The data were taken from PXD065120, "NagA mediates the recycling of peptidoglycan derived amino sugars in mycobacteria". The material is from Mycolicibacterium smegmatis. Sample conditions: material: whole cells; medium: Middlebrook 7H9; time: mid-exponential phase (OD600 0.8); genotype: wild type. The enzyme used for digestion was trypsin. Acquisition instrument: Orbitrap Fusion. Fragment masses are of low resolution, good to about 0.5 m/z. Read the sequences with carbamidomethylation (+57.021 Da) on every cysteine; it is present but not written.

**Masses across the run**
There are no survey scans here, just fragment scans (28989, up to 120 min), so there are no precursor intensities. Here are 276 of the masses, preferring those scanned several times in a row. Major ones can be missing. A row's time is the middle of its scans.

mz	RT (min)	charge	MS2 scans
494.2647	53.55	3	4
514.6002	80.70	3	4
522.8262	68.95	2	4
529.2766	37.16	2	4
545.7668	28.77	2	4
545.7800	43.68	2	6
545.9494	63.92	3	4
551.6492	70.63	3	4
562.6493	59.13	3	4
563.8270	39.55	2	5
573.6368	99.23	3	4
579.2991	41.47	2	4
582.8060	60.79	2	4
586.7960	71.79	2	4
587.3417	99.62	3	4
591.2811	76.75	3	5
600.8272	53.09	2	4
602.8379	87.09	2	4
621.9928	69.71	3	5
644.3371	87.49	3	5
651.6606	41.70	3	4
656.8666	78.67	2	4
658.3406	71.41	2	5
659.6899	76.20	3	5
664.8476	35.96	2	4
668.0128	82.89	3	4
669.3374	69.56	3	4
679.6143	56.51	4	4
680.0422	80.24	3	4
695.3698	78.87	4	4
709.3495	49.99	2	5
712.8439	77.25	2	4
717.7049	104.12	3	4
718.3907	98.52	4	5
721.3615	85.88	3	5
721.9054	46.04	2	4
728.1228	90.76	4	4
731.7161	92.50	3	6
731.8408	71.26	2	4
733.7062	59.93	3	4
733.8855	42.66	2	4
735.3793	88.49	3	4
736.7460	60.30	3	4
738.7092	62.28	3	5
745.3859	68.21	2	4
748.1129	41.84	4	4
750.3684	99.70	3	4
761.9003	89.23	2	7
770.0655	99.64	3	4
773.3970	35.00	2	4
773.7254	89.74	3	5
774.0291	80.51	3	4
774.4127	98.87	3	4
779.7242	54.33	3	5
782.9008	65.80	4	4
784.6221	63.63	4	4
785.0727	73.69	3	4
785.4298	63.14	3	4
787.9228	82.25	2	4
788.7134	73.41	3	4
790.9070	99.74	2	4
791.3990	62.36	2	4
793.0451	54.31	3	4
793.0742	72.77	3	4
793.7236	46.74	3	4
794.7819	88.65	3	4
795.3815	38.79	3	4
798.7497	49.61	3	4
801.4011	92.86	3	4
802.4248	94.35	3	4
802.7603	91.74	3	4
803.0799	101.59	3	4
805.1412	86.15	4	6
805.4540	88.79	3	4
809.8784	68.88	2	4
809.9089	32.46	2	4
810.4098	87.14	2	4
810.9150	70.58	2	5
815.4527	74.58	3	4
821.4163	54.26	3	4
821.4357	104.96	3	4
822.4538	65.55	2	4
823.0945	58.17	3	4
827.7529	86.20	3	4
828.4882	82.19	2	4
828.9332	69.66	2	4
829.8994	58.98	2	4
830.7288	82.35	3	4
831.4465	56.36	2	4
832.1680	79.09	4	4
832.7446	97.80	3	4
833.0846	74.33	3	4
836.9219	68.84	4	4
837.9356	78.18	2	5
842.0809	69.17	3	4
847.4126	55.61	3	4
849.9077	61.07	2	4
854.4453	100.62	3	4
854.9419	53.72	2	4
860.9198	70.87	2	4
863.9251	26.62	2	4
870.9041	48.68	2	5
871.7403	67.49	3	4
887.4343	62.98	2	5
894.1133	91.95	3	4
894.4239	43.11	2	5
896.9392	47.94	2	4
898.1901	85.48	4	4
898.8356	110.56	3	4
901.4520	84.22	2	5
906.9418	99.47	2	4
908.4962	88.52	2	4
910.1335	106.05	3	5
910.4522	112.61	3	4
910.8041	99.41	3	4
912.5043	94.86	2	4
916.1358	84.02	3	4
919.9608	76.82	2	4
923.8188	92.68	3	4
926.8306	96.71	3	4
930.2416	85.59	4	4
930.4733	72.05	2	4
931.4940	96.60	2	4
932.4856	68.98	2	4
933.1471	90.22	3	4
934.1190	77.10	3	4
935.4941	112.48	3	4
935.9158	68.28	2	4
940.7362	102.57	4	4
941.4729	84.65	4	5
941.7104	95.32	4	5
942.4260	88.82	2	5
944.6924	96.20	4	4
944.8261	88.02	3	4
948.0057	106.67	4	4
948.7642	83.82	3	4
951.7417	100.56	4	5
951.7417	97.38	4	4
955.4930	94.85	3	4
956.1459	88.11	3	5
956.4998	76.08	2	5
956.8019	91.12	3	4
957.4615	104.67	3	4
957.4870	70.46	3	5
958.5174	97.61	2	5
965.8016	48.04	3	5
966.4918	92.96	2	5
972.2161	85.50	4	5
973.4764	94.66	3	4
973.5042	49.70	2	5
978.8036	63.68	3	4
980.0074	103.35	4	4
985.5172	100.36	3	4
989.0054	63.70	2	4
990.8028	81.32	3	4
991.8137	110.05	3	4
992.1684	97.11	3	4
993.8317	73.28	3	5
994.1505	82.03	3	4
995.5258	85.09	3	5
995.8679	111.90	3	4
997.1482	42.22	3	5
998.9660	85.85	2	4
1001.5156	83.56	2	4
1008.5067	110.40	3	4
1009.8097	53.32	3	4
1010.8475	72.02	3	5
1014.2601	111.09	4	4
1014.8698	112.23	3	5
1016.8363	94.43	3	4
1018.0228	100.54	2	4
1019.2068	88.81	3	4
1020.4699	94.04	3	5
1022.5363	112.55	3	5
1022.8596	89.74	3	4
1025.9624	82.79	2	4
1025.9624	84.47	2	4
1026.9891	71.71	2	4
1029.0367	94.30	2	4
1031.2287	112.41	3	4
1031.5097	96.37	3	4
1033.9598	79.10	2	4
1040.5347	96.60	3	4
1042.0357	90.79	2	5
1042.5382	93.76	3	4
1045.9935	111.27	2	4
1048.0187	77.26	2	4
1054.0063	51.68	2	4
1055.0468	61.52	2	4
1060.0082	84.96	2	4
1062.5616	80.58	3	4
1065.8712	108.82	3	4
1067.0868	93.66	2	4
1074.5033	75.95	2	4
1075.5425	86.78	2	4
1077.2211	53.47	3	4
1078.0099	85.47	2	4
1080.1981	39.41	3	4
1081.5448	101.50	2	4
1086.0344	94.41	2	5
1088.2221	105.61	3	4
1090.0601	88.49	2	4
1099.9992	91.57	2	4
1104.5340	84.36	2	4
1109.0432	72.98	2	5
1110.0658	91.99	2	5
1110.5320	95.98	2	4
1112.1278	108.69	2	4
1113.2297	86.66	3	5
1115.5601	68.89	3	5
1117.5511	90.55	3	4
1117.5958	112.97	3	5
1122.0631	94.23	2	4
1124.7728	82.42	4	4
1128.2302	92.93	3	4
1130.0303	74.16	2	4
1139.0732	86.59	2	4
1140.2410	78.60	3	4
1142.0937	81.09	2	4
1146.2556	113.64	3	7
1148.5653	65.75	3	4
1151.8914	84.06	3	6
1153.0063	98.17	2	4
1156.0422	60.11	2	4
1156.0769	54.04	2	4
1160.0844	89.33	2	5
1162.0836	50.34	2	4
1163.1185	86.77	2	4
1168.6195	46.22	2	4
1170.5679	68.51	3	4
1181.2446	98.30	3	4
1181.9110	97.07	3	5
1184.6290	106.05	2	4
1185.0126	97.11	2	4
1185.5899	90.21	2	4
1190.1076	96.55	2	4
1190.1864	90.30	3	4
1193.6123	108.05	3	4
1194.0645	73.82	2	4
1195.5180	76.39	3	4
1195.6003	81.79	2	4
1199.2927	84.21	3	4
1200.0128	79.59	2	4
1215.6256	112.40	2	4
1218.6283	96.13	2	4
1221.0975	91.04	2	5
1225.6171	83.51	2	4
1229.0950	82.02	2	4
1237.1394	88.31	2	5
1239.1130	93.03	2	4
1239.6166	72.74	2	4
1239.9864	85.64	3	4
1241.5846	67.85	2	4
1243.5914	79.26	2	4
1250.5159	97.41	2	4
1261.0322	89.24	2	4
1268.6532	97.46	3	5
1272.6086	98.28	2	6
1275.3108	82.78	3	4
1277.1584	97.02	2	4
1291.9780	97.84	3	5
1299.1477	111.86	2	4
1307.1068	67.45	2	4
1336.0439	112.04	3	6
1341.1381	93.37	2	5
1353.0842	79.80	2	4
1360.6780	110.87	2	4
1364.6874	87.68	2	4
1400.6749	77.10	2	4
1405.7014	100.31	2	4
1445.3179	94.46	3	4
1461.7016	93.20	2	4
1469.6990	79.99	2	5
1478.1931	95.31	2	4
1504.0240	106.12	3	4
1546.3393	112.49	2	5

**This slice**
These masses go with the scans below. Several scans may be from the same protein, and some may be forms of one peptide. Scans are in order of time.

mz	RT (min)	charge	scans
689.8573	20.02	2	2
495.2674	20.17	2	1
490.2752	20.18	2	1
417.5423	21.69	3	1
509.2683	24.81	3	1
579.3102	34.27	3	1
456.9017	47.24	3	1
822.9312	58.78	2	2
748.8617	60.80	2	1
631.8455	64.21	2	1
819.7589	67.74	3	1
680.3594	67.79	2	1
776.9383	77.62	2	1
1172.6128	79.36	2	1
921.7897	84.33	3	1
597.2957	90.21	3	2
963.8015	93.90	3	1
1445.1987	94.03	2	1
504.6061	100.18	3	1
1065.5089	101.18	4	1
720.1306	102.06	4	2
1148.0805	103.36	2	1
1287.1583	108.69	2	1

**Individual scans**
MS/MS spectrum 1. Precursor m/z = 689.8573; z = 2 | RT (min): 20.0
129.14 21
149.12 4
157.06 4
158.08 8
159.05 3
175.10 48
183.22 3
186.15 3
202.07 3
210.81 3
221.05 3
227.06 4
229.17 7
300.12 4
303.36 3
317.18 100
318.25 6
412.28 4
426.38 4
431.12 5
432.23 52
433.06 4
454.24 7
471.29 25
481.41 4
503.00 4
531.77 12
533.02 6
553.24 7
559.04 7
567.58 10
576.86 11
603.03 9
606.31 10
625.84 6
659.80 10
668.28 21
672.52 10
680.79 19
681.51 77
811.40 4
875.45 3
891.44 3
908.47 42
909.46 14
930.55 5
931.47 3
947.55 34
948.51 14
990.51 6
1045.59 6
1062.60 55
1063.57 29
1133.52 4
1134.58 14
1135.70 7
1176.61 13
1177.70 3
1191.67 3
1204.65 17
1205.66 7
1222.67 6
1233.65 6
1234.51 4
Annotation: y(3) (317.18) | b(9) (1062.60) | y(4) (432.23) | y(1) (175.10) | y(8) (908.47) | b(8) (947.55) | b(9) 13C (1063.57) | b(4) (471.29) | precursor-18^2+ (680.79) | b(11) (1204.65) | y(10)-17 (1134.58) | b(8) 13C (948.51) | y(8) 13C (909.46) | a(11) (1176.61) | b(9)^2+ (531.77) | b(10)^2+ or y(10)-18^2+ (567.58) | b(11)^2+ (603.03) | y(1)-17 (158.08) | y(10)-17 13C (1135.70) | y(2)-17 (229.17) | b(11) 13C (1205.66) | b(4)-17 (454.24) | y(11)-17 (1233.65) | y(11)^2+ (625.84) | b(9)-17 (1045.59) | b(8)-17 (930.55) | y(4) 13C (433.06) | y(11)-17 13C (1234.51) | y(7) (811.40) | y(1)-18 (157.06) | y(3)-17 (300.12) | y(8)-17 (891.44) | b(8)-17 13C (931.47)
Top hit: KVSRPTYDDAAR
Match confidence: 0.99

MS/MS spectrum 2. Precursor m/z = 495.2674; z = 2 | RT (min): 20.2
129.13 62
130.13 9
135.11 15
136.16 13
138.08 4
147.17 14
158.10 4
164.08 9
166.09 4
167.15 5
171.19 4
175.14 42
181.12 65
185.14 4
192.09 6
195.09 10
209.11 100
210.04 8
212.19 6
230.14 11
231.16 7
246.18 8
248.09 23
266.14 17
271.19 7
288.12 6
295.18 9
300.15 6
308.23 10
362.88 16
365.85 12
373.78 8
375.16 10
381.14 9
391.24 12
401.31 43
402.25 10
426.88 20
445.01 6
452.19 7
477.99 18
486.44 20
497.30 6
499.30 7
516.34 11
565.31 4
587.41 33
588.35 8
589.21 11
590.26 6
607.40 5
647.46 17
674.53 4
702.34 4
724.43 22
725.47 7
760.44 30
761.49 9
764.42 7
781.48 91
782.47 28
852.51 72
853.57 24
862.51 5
Annotation: b(2) (209.11) | y(7) (781.48) | y(8) (852.51) | a(2) (181.12) | y(3) (401.31) | y(1) (175.14) | y(5) (587.41) | y(7) 13C (782.47) | y(8) 13C (853.57) | b(3)-18 (248.09) | y(6) (724.43) | y(8)^2+ (426.88) | precursor-18^2+ (486.44) | b(3) (266.14) | y(6)^2+ (362.88) | y(7)^2+ (391.24) | b(6) (589.21) | y(4) (516.34) | y(3) 13C (402.25) | b(6)^2+ (295.18) | y(5) 13C (588.35) | y(2)-17 (271.19) | y(7)-17 (764.42) | y(4)-17 (499.30) | y(6) 13C (725.47) | y(2) (288.12) | y(1)-17 (158.10) | b(7) (702.34)
Top hit: HAGHADIIR
Match confidence: 0.99

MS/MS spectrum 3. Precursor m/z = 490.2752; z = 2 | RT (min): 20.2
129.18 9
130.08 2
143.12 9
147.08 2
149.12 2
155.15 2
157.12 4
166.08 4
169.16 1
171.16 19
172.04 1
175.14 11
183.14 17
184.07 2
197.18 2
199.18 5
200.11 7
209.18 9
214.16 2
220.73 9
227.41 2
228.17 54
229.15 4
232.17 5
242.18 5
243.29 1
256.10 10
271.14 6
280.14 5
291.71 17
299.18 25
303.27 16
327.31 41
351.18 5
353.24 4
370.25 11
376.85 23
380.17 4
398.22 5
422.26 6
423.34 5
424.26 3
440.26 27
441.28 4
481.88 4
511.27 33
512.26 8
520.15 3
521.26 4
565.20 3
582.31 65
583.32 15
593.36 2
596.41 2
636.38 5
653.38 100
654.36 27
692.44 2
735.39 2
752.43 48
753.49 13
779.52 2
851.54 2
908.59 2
Annotation: y(7) (653.38) | y(6) (582.31) | b(3) (228.17) | y(8) (752.43) | b(4) or y(7)^2+ (327.31) | y(5) (511.27) | y(4) (440.26) | y(7) 13C (654.36) | a(4) (299.18) | y(8)^2+ (376.85) | y(6)^2+ (291.71) | y(3) (303.27) | y(6) 13C (583.32) | y(8) 13C (753.49) | a(5) (370.25) | y(1) (175.14) | y(5)^2+ (256.10) | b(2) (129.18) | y(5) 13C (512.26) | a(3) (200.11) | y(4)-18 (422.26) | y(7)-17 (636.38) | b(5) (398.22) | y(2) (232.17) | b(5)-18 (380.17) | y(1)-18 (157.12) | y(8)-17 (735.39) | y(2)-18 (214.16)
Top hit: AGVVAAAHAGR
Match confidence: 0.99

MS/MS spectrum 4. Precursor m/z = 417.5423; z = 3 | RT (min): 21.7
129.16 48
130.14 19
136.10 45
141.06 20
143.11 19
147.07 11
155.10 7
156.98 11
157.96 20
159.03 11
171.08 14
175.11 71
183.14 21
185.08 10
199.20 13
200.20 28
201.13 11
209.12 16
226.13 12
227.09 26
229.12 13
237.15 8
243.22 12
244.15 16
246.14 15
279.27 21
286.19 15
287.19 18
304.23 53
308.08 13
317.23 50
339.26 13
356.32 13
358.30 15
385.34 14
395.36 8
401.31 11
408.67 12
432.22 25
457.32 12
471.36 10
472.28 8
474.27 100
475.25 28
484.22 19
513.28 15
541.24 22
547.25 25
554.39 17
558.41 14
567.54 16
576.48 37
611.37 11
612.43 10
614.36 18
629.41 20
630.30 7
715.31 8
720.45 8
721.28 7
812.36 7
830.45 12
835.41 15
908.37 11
Against scan 1, this peptide measures about 128.09 Da lighter. The peaks in common include that scan's y(1), y(3), y(4) and y(8).
Annotation: y(1) (175.11) | y(3) (317.23) | Y immonium (136.10) | y(10)^2+ (576.48) | y(5) (547.25) | y(4) (432.22) | b(5) (541.24) | y(2) (246.14) | y(2)-17 (229.12) | b(7)-18^2+ (401.31) | y(8) (908.37)
Top hit: VSRPTYDDAAR
Match confidence: 0.99

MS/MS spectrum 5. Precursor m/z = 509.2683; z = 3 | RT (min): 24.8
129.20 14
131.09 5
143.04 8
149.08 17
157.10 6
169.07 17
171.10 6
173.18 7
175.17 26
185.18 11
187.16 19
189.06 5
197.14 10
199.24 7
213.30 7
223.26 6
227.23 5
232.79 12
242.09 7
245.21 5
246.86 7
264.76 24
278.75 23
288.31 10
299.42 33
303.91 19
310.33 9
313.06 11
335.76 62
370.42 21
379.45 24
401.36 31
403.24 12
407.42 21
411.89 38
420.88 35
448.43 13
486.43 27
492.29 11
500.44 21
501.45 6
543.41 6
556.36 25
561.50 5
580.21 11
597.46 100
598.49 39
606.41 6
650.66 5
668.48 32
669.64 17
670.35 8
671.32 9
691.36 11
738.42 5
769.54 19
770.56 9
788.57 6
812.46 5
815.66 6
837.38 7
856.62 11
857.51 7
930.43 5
Annotation: y(5) (597.46) | b(5)^2+ (335.76) | y(5) 13C (598.49) | b(7)-18^2+ (420.88) | y(5)^2+ (299.42) | y(6) (668.48) | y(3) (401.36) | y(1) (175.17) | b(4) (556.36) | b(6)^2+ (379.45) | b(4)^2+ (278.75) | y(4) (500.44) | y(7) (769.54) | y(6) 13C (669.64) | y(8) (856.62) | y(2) (288.31) | y(7) 13C (770.56) | b(5) (670.35) | y(8) 13C (857.51) | y(1)-18 (157.10) | y(4) 13C (501.45)
Top hit: M[Oxidation]RDHNSTAPVLIR
Match confidence: 0.99

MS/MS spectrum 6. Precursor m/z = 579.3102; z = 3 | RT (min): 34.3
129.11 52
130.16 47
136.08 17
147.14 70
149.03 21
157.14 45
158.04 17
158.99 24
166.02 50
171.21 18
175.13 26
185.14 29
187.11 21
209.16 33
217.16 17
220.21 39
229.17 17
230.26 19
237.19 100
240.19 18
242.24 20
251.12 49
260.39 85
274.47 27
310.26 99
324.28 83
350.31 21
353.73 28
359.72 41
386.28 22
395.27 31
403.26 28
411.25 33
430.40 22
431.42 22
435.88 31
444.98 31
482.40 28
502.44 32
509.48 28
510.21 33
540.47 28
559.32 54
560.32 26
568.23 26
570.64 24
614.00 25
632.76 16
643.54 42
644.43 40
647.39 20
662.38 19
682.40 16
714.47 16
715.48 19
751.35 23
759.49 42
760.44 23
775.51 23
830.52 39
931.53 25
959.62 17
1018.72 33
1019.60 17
Annotation: b(2) (237.19) | y(2) (260.39) | b(5)^2+ (324.28) | y(1) (147.14) | b(11)-18^2+ (559.32) | y(1)-18 (129.11) | y(7) (759.49) | b(6)^2+ (359.72) | y(8) (830.52) | b(4) or y(10)^2+ (510.21) | y(10) (1018.72) | a(2) (209.16) | y(4) (502.44) | b(7)^2+ (403.26) | b(11)^2+ (568.23) | y(9) (931.53) | y(12)^2+ (614.00) | y(7) 13C (760.44) | b(3) (350.31) | y(2)-18 (242.24) | b(5) (647.39) | y(10) 13C (1019.60) | b(13)^2+ (682.40)
Top hit: VHICHASTAGTVELLK
Match confidence: 0.99

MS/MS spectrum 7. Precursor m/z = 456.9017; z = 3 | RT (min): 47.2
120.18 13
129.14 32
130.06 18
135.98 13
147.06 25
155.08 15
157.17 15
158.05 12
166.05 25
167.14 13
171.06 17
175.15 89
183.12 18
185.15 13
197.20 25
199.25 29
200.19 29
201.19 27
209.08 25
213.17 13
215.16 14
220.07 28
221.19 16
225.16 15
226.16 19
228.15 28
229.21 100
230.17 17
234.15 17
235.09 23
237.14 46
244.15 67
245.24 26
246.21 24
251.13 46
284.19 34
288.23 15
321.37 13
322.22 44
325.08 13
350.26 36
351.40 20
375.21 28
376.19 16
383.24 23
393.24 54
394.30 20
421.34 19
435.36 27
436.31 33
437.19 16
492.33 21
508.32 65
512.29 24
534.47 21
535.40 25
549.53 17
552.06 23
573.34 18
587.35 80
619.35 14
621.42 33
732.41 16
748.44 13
Annotation: y(2)-17 (229.21) | y(1) (175.15) | y(4) (508.32) | y(3) (393.24) | b(2) (237.14) | y(5) (621.42) | y(2)-18 (228.15) | y(2) (246.21) | a(5) (492.33) | y(3) 13C (394.30) | y(1)-18 (157.17) | b(6) (619.35) | F immonium (120.18) | b(7) (748.44)
Top hit: VHPGEVELDFAR
Match confidence: 0.99

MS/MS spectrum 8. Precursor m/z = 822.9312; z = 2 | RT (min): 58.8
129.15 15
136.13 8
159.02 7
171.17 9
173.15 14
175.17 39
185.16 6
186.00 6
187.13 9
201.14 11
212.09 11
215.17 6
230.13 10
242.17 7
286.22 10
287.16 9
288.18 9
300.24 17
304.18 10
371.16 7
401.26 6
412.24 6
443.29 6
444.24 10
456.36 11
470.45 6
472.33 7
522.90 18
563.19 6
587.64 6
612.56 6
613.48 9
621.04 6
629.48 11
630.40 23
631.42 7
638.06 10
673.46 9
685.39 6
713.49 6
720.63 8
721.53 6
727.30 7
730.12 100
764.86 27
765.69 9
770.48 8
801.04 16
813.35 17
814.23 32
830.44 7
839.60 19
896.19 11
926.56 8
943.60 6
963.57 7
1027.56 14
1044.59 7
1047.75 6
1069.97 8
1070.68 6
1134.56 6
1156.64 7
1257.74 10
Annotation: y(13)^2+ (730.12) | y(1) (175.17) | precursor-18^2+ (814.23) | y(5) (630.40) | y(9)^2+ (522.90) | b(3) (300.24) | y(9)-17 (1027.56) | a(5) (444.24) | y(11)^2+ (638.06) | y(2)-18 (286.22) | y(11)-17 (1257.74) | y(2) (304.18) | y(5)-17 (613.48) | b(2) (187.13) | y(12)^2+ (673.46) | y(8)-17 (926.56) | y(10)-17 (1156.64) | b(4) (371.16) | y(7) (830.44) | a(2) (159.02) | y(5) 13C (631.42) | y(3)-17 (443.29) | y(10)^2+ (587.64) | y(8) (943.60)
Top hit: ADIATETLAEGLRER
Match confidence: 0.99

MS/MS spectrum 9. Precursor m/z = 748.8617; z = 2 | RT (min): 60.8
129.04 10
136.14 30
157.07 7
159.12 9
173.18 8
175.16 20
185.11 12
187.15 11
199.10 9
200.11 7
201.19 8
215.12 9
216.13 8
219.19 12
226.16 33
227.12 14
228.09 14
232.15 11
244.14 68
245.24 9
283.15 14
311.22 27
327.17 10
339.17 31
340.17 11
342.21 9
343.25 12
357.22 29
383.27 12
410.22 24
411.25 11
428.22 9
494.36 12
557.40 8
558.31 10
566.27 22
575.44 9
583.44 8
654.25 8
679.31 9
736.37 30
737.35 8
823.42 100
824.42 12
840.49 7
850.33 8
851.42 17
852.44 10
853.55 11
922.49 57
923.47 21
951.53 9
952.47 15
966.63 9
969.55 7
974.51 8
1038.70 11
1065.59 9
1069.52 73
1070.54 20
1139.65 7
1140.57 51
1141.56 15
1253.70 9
Annotation: y(8) (823.42) | y(10) (1069.52) | b(2) (244.14) | y(9) (922.49) | y(11) (1140.57) | b(2)-18 (226.16) | b(3)-18 (339.17) | y(7) (736.37) | b(3) (357.22) | b(4)-18 (410.22) | y(5) (566.27) | y(9) 13C (923.47) | y(1) (175.16) | y(10) 13C (1070.54) | y(11) 13C (1141.56) | y(8) 13C (824.42) | b(5)-17 (558.31) | y(6) (679.31) | b(4) (428.22) | b(5) (575.44) | y(12) (1253.70) | y(7) 13C (737.35) | b(5)-18 (557.40) | y(1)-18 (157.07)
Top hit: ENIAFVSGIGCSSR
Match confidence: 0.99

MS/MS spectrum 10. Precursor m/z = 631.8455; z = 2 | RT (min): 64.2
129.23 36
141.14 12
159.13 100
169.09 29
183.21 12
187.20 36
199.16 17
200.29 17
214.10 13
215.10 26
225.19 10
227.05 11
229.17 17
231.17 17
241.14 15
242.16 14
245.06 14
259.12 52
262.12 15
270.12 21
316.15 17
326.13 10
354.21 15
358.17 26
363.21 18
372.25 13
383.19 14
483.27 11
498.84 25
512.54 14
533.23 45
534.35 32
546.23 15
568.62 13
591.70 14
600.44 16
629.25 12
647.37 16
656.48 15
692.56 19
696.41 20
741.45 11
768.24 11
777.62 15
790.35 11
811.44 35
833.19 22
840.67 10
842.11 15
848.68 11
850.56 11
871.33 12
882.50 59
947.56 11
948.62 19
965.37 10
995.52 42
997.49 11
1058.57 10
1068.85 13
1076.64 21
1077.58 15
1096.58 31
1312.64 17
Annotation: a(2) (159.13) | b(9)-18 (882.50) | y(5) (533.23) | y(1)-18 (129.23) | b(2) (187.20) | b(2)-18 (169.09) | y(10) (1076.64) | y(3) (363.21) | b(3) (316.15) | y(2) (262.12) | y(10) 13C (1077.58) | y(9) (947.56) | y(10)-18 (1058.57)
Top hit: SVETTLVGLTDK
Match confidence: 0.90

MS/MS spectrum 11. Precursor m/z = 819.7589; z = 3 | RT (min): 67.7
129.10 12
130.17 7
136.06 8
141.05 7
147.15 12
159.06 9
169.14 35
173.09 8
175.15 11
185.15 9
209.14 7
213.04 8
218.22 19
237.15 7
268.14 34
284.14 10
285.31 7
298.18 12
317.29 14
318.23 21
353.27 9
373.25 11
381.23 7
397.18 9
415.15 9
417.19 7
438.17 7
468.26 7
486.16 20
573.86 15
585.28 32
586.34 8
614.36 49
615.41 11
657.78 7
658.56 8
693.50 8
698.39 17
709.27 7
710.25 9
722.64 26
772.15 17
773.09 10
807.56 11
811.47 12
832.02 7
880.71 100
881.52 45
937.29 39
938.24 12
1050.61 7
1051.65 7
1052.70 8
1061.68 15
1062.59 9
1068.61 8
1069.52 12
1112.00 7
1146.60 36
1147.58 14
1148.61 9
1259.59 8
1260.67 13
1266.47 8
Annotation: y(18)^2+ (880.71) | y(6) (614.36) | y(19)^2+ (937.29) | b(6) (585.28) | b(3) (318.23) | b(5) (486.16) | y(2) (218.22) | b(7) (698.39) | y(22)-18^2+ (1061.68) | y(3) (317.29) | y(1)-18 (129.10) | y(1) (147.15) | a(2) (175.15) | y(6) 13C (615.41) | b(4) (415.15) | y(3)^2+ (159.06) | b(4)-18 (397.18) | b(2)-18 (185.15) | b(6) 13C (586.34) | y(17)^2+ (832.02) | b(5)-18 (468.26) | y(11)-17 (1050.61)
Top hit: SDDPAVIPGGPEVRPALGDPAEVAK
Match confidence: 0.90

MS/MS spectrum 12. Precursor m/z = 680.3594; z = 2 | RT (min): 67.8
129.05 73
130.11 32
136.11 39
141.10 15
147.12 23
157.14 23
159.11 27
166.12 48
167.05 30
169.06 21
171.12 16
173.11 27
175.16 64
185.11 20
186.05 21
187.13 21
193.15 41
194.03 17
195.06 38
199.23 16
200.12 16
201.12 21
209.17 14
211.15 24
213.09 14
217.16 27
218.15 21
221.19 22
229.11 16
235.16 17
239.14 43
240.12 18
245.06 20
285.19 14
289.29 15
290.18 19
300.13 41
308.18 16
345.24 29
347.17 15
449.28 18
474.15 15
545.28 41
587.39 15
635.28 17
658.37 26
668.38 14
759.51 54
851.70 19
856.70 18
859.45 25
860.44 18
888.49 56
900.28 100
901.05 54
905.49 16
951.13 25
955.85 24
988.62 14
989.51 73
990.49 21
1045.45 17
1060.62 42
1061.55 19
Relative to scan 8, this peptide measures about 285.14 Da lighter. Shared peaks include that scan's b(2), b(3) and y(1). Moved by the same mass, divided by the ion's charge: that scan's y(5) to 345.24 (y(3) here), y(7) to 545.28 (y(5) here), y(8) to 658.37 (y(6) here), y(13)^2+ to 587.39 (y(11)^2+ here).
Annotation: y(9) (989.51) | y(1) (175.16) | y(8) (888.49) | y(7) (759.51) | y(10) (1060.62) | y(5) (545.28) | b(3) (300.13) | y(3) (345.24) | a(2) (159.11) | y(6) (658.37) | y(1)-18 (157.14) | b(2)-18 (169.06) | b(2) (187.13) | y(9) 13C (990.49) | y(10) 13C (1061.55) | y(4) (474.15) | y(11)^2+ (587.39)
Top hit: ADIATETLAEGLR
Match confidence: 0.99

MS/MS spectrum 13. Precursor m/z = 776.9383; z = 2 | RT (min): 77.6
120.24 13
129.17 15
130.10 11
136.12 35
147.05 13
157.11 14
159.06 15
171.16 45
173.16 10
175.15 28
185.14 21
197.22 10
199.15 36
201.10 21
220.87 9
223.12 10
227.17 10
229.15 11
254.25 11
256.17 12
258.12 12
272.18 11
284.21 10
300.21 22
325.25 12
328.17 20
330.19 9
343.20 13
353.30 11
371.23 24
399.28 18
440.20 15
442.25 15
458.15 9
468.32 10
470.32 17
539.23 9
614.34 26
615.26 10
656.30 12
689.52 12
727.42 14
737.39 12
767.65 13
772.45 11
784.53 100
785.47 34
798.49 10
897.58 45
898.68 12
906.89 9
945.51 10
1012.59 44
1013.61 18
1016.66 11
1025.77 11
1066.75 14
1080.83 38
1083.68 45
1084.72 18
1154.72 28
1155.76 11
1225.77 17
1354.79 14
Annotation: y(8) (784.53) | a(2) (171.16) | y(9) (897.58) | y(11) (1083.68) | y(10) (1012.59) | b(2) (199.15) | y(8) 13C (785.47) | y(1) (175.15) | y(12) (1154.72) | a(4) (371.23) | a(3) (300.21) | b(3) (328.17) | b(4) (399.28) | y(10) 13C (1013.61) | y(11) 13C (1084.72) | y(13) (1225.77) | b(5) (470.32) | a(5) (442.25) | y(15)^2+ (727.42) | y(14) (1354.79) | y(1)-18 (157.11) | y(9) 13C (898.68) | b(7) (656.30) | y(2)-17 (229.15) | y(12) 13C (1155.76)
Top hit: VVEAAADLPAALVSAR
Match confidence: 0.99

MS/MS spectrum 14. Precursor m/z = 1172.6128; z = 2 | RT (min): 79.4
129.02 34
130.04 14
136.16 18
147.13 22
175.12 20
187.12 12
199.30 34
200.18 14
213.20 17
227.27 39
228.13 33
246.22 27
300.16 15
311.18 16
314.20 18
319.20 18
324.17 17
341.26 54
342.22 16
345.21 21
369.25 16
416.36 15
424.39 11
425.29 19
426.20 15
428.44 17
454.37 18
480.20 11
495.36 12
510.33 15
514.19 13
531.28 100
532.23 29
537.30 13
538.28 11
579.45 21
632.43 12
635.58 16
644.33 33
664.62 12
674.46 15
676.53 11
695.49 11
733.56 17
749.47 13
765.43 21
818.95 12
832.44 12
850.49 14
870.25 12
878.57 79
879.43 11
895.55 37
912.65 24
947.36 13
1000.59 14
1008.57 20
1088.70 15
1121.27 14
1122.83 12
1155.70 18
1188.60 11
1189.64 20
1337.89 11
Annotation: b(8) (878.57) | b(3) (341.26) | b(2) (227.27) | y(17)^2+ (895.55) | a(2) (199.30) | y(1)-18 (129.02) | y(2) (246.22) | y(1) (147.13) | y(3) (345.21) | y(5) (579.45) | y(7) (765.43) | b(11) (1189.64) | y(10) (1008.57) | y(11) (1155.70) | b(4) (454.37) | Y immonium (136.16) | b(3)-17 (324.17) | b(10) (1088.70) | y(4) (416.36) | b(6)-18 (674.46) | a(8) (850.49) | b(19)^2+ (1000.59) | b(7) (749.47) | b(5)-18 (537.30) | b(8) 13C (879.43)
Top hit: LINLTHGEPITFGADGEYAVVK
Match confidence: 0.99

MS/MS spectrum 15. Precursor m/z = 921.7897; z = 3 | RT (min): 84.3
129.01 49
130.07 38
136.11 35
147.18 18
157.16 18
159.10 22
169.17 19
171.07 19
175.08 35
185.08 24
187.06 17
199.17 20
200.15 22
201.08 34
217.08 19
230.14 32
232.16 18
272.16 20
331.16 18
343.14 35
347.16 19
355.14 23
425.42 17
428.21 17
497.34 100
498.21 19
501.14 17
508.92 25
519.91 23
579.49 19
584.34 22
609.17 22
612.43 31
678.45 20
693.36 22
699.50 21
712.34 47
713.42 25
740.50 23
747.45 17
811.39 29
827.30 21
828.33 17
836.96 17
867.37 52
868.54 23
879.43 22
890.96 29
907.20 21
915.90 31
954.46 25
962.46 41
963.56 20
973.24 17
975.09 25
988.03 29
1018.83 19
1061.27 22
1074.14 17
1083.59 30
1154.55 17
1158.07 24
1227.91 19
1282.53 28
Annotation: y(4) (497.34) | y(8) (867.37) | a(2) (129.01) | b(9) (712.34) | y(1) (175.08) | y(3)^2+ or b(5)^2+ (201.08) | y(5) (612.43) | precursor-18^3+ (915.90) | y(10) (1083.59) | b(10) (811.39) | y(13) (1282.53) | b(9) 13C (713.42) | y(9) (954.46) | y(8) 13C (868.54) | y(2) (272.16) | y(4) 13C (498.21) | b(2) or y(1)-18 (157.16) | y(11) (1154.55)
Top hit: VGGADAAVAVVGAAEGSVGAAESPASDPQPR
Match confidence: 0.99

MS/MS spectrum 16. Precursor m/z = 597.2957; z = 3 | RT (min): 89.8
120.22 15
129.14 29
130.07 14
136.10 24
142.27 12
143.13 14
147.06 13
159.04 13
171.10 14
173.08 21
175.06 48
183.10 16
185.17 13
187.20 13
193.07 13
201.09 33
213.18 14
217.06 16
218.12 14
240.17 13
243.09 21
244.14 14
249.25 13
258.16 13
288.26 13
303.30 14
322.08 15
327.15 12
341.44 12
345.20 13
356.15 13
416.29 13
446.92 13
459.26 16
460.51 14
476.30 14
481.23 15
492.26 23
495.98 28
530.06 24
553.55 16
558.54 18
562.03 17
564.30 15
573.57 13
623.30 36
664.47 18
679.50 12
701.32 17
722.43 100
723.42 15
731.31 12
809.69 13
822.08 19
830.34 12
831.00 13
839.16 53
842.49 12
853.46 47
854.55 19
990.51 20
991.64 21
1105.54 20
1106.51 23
Annotation: y(6) (722.43) | y(14)^2+ (839.16) | y(1) (175.06) | y(7) (853.46) | y(5) (623.30) | b(2) (201.09) | y(8)^2+ (495.98) | y(4) (492.26) | a(2) (173.08) | y(8) (990.51) | y(9) (1105.54) | y(7) 13C (854.55) | y(9)^2+ (553.55) | b(2)-18 (183.10) | y(2) (322.08) | y(6) 13C (723.42) | y(12)^2+ (731.31)
Top hit: LSEQNLDHMVMGIFR
Match confidence: 0.99

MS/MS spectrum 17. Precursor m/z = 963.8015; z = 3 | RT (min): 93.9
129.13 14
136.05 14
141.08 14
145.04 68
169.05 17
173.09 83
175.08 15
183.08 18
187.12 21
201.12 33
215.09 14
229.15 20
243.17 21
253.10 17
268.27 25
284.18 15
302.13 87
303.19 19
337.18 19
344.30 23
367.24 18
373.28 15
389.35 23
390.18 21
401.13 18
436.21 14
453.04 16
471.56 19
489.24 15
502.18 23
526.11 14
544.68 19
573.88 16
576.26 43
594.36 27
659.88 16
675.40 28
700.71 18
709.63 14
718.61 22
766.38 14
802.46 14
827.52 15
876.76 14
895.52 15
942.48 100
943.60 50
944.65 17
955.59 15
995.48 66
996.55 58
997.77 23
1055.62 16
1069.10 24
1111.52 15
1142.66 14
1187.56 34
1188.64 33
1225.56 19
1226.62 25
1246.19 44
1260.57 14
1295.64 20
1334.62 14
Annotation: b(3) (302.13) | b(2) (173.09) | a(2) (145.04) | y(9) (995.48) | y(5)-17 (576.26) | b(4)^2+ (201.12) | y(11) (1225.56) | b(4) (401.13) | y(16)^2+ (895.52) | b(3)-18 (284.18) | y(7) (827.52) | y(1) (175.08) | Y immonium (136.05) | b(13)-18 (1334.62)
Top hit: TAEVSADDIVVHDAQIDDPAYAFALSR
Match confidence: 0.90

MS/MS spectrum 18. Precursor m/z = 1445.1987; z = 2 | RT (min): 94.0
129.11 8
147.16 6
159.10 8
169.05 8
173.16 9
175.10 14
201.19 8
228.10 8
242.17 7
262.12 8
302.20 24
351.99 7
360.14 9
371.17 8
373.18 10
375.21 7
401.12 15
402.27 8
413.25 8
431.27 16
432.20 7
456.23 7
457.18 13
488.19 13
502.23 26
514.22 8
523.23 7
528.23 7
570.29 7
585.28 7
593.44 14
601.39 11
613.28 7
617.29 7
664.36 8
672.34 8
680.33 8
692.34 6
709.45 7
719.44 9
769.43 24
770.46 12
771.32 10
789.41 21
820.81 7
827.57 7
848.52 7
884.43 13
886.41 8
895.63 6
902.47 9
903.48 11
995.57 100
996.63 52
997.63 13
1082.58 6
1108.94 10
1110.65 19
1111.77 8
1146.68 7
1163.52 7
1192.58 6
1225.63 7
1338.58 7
Same neutral mass as scan 17, in a different charge state and at about the same time. Recurring here: that scan's b(2), b(3), b(4), y(1), y(7), y(9), y(11) and y(16)^2+.
Annotation: y(9) (995.57) | y(9) 13C (996.63) | y(14)^2+ (769.43) | b(3) (302.20) | b(8) (789.41) | y(10) (1110.65) | b(4) (401.12) | y(1) (175.10) | y(5) (593.44) | b(9)-18 (884.43) | b(5) (488.19) | y(20)^2+ (1108.94) | a(4) (373.18) | b(9) (902.47) | b(2) (173.16) | y(2) (262.12) | y(10) 13C (1111.77) | y(6) (664.36) | y(11) (1225.63) | y(12) (1338.58) | y(7) (827.57) | y(3) (375.21) | b(11)-18 (1082.58) | y(16)^2+ (895.63)
Top hit: TAEVSADDIVVHDAQIDDPAYAFALSR
Match confidence: 0.99

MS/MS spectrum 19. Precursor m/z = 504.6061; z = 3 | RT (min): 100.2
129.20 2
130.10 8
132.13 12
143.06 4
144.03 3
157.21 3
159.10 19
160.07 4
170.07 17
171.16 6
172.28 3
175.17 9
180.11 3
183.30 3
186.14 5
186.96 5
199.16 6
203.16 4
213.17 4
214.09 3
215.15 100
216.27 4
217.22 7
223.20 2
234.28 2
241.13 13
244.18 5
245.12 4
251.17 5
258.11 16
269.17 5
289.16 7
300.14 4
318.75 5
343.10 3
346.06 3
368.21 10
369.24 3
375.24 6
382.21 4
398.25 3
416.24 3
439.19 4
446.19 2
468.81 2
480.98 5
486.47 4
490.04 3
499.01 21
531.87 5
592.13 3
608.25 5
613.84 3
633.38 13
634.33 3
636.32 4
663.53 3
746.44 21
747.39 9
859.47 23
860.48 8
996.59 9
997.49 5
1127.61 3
Annotation: y(7) (859.47) | y(6) (746.44) | W immonium (159.10) | a(2) (258.11) | y(5) (633.38) | b(3)-17 (368.21) | y(6) 13C (747.39) | y(1) (175.17) | y(8) (996.59) | y(7) 13C (860.48) | y(3) (375.24) | y(8) 13C (997.49) | y(2)-18 (244.18) | y(11)^2+ (663.53) | y(9) (1127.61) | b(3)-17 13C (369.24) | y(5) 13C (634.33) | y(10)^2+ (613.84)
Top hit: WVVMHLIEELSR
Match confidence: 0.99

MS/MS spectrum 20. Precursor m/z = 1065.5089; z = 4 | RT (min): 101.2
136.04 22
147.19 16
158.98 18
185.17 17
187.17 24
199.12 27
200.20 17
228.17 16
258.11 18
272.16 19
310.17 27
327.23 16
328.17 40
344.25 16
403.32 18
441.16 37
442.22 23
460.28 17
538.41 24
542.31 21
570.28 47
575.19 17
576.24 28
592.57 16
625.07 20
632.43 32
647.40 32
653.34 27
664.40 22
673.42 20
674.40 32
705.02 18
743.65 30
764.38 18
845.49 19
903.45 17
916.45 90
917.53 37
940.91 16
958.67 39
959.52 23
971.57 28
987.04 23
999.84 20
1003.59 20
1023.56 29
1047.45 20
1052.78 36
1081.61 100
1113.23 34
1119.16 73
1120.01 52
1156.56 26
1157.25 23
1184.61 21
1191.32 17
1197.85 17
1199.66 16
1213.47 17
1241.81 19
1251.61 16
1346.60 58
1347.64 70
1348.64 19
Annotation: nothing assigned
Top hit: no reliable match

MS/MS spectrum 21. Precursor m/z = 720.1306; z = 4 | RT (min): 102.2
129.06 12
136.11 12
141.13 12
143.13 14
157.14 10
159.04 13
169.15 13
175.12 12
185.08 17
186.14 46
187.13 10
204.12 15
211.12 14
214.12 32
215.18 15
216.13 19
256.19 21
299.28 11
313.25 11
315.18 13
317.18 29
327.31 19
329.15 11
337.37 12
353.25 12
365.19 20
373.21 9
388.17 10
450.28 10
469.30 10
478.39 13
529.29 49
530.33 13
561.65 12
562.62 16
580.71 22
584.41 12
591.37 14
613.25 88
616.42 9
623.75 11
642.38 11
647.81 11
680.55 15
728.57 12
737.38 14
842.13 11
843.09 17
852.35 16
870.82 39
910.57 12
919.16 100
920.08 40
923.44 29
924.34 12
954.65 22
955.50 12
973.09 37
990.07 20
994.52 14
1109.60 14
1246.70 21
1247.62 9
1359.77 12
Annotation: y(18)^2+ (919.16) | y(18)^3+ (613.25) | y(5) (529.29) | y(17)^2+ (870.82) | y(3) (317.18) | y(19)^2+ (954.65) | y(12) (1246.70) | y(20)^2+ (990.07) | y(13)^2+ (680.55) | y(14)^2+ (737.38) | y(11) (1109.60) | y(5) 13C (530.33) | W immonium (159.04) | y(13) (1359.77) | y(1) (175.12) | y(16)^2+ (842.13) | y(6) (642.38) | y(3)-18 (299.28) | y(1)-18 (157.14) | y(9)^2+ (469.30) | y(12) 13C (1247.62)
Top hit: GDVDWAALAAAPGPLILHATASHLPDAAR
Match confidence: 0.99

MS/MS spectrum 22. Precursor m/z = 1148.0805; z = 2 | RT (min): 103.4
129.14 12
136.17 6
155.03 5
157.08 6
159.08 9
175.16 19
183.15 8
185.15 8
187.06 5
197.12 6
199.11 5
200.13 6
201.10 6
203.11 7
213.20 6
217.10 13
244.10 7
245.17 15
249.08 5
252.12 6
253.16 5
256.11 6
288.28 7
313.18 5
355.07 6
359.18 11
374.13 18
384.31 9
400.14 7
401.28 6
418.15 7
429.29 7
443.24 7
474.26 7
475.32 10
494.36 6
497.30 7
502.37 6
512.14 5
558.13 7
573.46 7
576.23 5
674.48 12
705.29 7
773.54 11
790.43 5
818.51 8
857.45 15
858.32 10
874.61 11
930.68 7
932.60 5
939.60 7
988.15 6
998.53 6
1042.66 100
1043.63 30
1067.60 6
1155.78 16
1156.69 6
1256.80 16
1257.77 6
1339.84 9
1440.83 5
Annotation: y(10) (1042.66) | y(10) 13C (1043.63) | y(1) or a(2) (175.16) | y(12) (1256.80) | y(11) (1155.78) | y(6) (674.48) | y(7) (773.54) | y(8) (874.61) | y(3)-17 (384.31) | b(2)-18 (185.15) | y(17)^2+ (939.60) | b(4)-18 (400.14) | y(5) (573.46) | b(2) (203.11) | y(2) (288.28) | b(4) (418.15) | b(5)-18 (497.30) | y(12) 13C (1257.77) | y(4) (502.37) | y(1)-18 (157.08) | y(11) 13C (1156.69)
Top hit: SDNTPFETM[Oxidation]TLPATVTATLLR
Match confidence: 0.99

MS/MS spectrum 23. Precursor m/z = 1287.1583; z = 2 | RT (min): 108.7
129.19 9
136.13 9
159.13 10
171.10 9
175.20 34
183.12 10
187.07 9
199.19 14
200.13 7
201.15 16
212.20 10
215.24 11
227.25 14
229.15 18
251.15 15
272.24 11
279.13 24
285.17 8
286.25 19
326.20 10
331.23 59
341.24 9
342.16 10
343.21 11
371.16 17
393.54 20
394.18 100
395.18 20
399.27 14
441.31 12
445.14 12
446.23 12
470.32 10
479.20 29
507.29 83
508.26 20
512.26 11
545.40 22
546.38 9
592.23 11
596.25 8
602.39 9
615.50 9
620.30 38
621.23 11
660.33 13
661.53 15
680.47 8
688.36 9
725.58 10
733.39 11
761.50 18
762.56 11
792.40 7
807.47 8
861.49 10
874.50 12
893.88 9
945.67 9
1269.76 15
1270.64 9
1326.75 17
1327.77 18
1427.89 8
Annotation: b(3) (394.18) | b(4) (507.29) | y(3) (331.23) | b(5) (620.30) | y(1) (175.20) | a(4) (479.20) | b(2) (279.13) | y(5) (545.40) | b(4) 13C (508.26) | b(3) 13C (395.18) | y(7) (761.50) | y(13) 13C (1327.77) | y(13) (1326.75) | y(12) (1269.76) | a(2) (251.15) | y(6) (660.33) | y(8) (874.50) | y(7) 13C (762.56) | b(6) (733.39) | b(5) 13C (621.23) | Y immonium (136.13) | y(9) (945.67) | y(12) 13C (1270.64) | b(5)-18 (602.39) | y(5) 13C (546.38) | y(14) (1427.89)
Top hit: DYDIIIGDLQTGPLNAITDVDGVR
Match confidence: 0.99

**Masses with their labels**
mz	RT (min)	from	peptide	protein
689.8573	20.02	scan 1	KVSRPTYDDAAR	Thiamine pyrophosphate enzyme-like TPP-binding protein (I7GCM1)
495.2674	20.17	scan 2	HAGHADIIR	DinB superfamily protein (I7G3P2)
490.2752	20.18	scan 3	AGVVAAAHAGR	Purine nucleoside phosphorylase (A0R010)
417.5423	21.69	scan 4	VSRPTYDDAAR	Thiamine pyrophosphate enzyme-like TPP-binding protein (I7GCM1)
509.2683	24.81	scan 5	M[Oxidation]RDHNSTAPVLIR	pyrC
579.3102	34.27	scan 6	VHICHASTAGTVELLK	pyrC
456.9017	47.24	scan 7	VHPGEVELDFAR	DUF3109 family protein (A0QR03)
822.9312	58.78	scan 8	ADIATETLAEGLRER	Uroporphyrin-III C-methyltransferase/uroporphyrinogen-III synthase (I7G4G9)
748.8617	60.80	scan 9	ENIAFVSGIGCSSR	Thiamine pyrophosphate enzyme-like TPP-binding protein (I7GCM1)
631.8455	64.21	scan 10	SVETTLVGLTDK	Uroporphyrin-III C-methyltransferase/uroporphyrinogen-III synthase (I7G4G9)
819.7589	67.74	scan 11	SDDPAVIPGGPEVRPALGDPAEVAK	Uroporphyrin-III C-methyltransferase/uroporphyrinogen-III synthase (I7G4G9)
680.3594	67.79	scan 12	ADIATETLAEGLR	Uroporphyrin-III C-methyltransferase/uroporphyrinogen-III synthase (I7G4G9)
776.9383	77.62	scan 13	VVEAAADLPAALVSAR	biotin carboxylase (A0R1D8)
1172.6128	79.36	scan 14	LINLTHGEPITFGADGEYAVVK	Thiamine pyrophosphate enzyme-like TPP-binding protein (I7GCM1)
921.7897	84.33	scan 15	VGGADAAVAVVGAAEGSVGAAESPASDPQPR	Uroporphyrin-III C-methyltransferase/uroporphyrinogen-III synthase (I7G4G9)
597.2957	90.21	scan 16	LSEQNLDHMVMGIFR	Thiamine pyrophosphate enzyme-like TPP-binding protein (I7GCM1)
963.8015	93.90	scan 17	TAEVSADDIVVHDAQIDDPAYAFALSR	Thiamine pyrophosphate enzyme-like TPP-binding protein (I7GCM1)
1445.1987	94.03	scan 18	TAEVSADDIVVHDAQIDDPAYAFALSR	Thiamine pyrophosphate enzyme-like TPP-binding protein (I7GCM1)
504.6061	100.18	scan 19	WVVMHLIEELSR	DinB superfamily protein (I7G3P2)
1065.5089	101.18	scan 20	unlabelled	-
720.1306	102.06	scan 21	GDVDWAALAAAPGPLILHATASHLPDAAR	Uroporphyrin-III C-methyltransferase/uroporphyrinogen-III synthase (I7G4G9)
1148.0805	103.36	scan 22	SDNTPFETM[Oxidation]TLPATVTATLLR	pyrC
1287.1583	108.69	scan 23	DYDIIIGDLQTGPLNAITDVDGVR	D-aminopeptidase (A0QU64)

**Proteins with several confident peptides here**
- Scans 1, 4, 9, 14, 16, 17 and 18: 6 peptides of Thiamine pyrophosphate enzyme-like TPP-binding protein (MSMEI_4527, I7GCM1). These scans cover residues 67-80, 246-267 and 277-330 of its 360 residues.
- Scans 2 and 19: 2 peptides of DinB superfamily protein (MSMEI_1318, I7G3P2). These scans cover residues 163-183 of its 219 residues.
- Scans 5, 6 and 22: 3 peptides of Dihydroorotase (pyrC, I7GAC5). These scans cover residues 1-13, 234-249 and 405-425 of its 444 residues.
- Scans 8, 10, 11, 12, 15 and 21: 6 peptides of Uroporphyrin-III C-methyltransferase/uroporphyrinogen-III synthase (MSMEI_0929, I7G4G9). These scans cover residues 43-73, 170-194, 265-293, 319-330 and 514-528 of its 643 residues.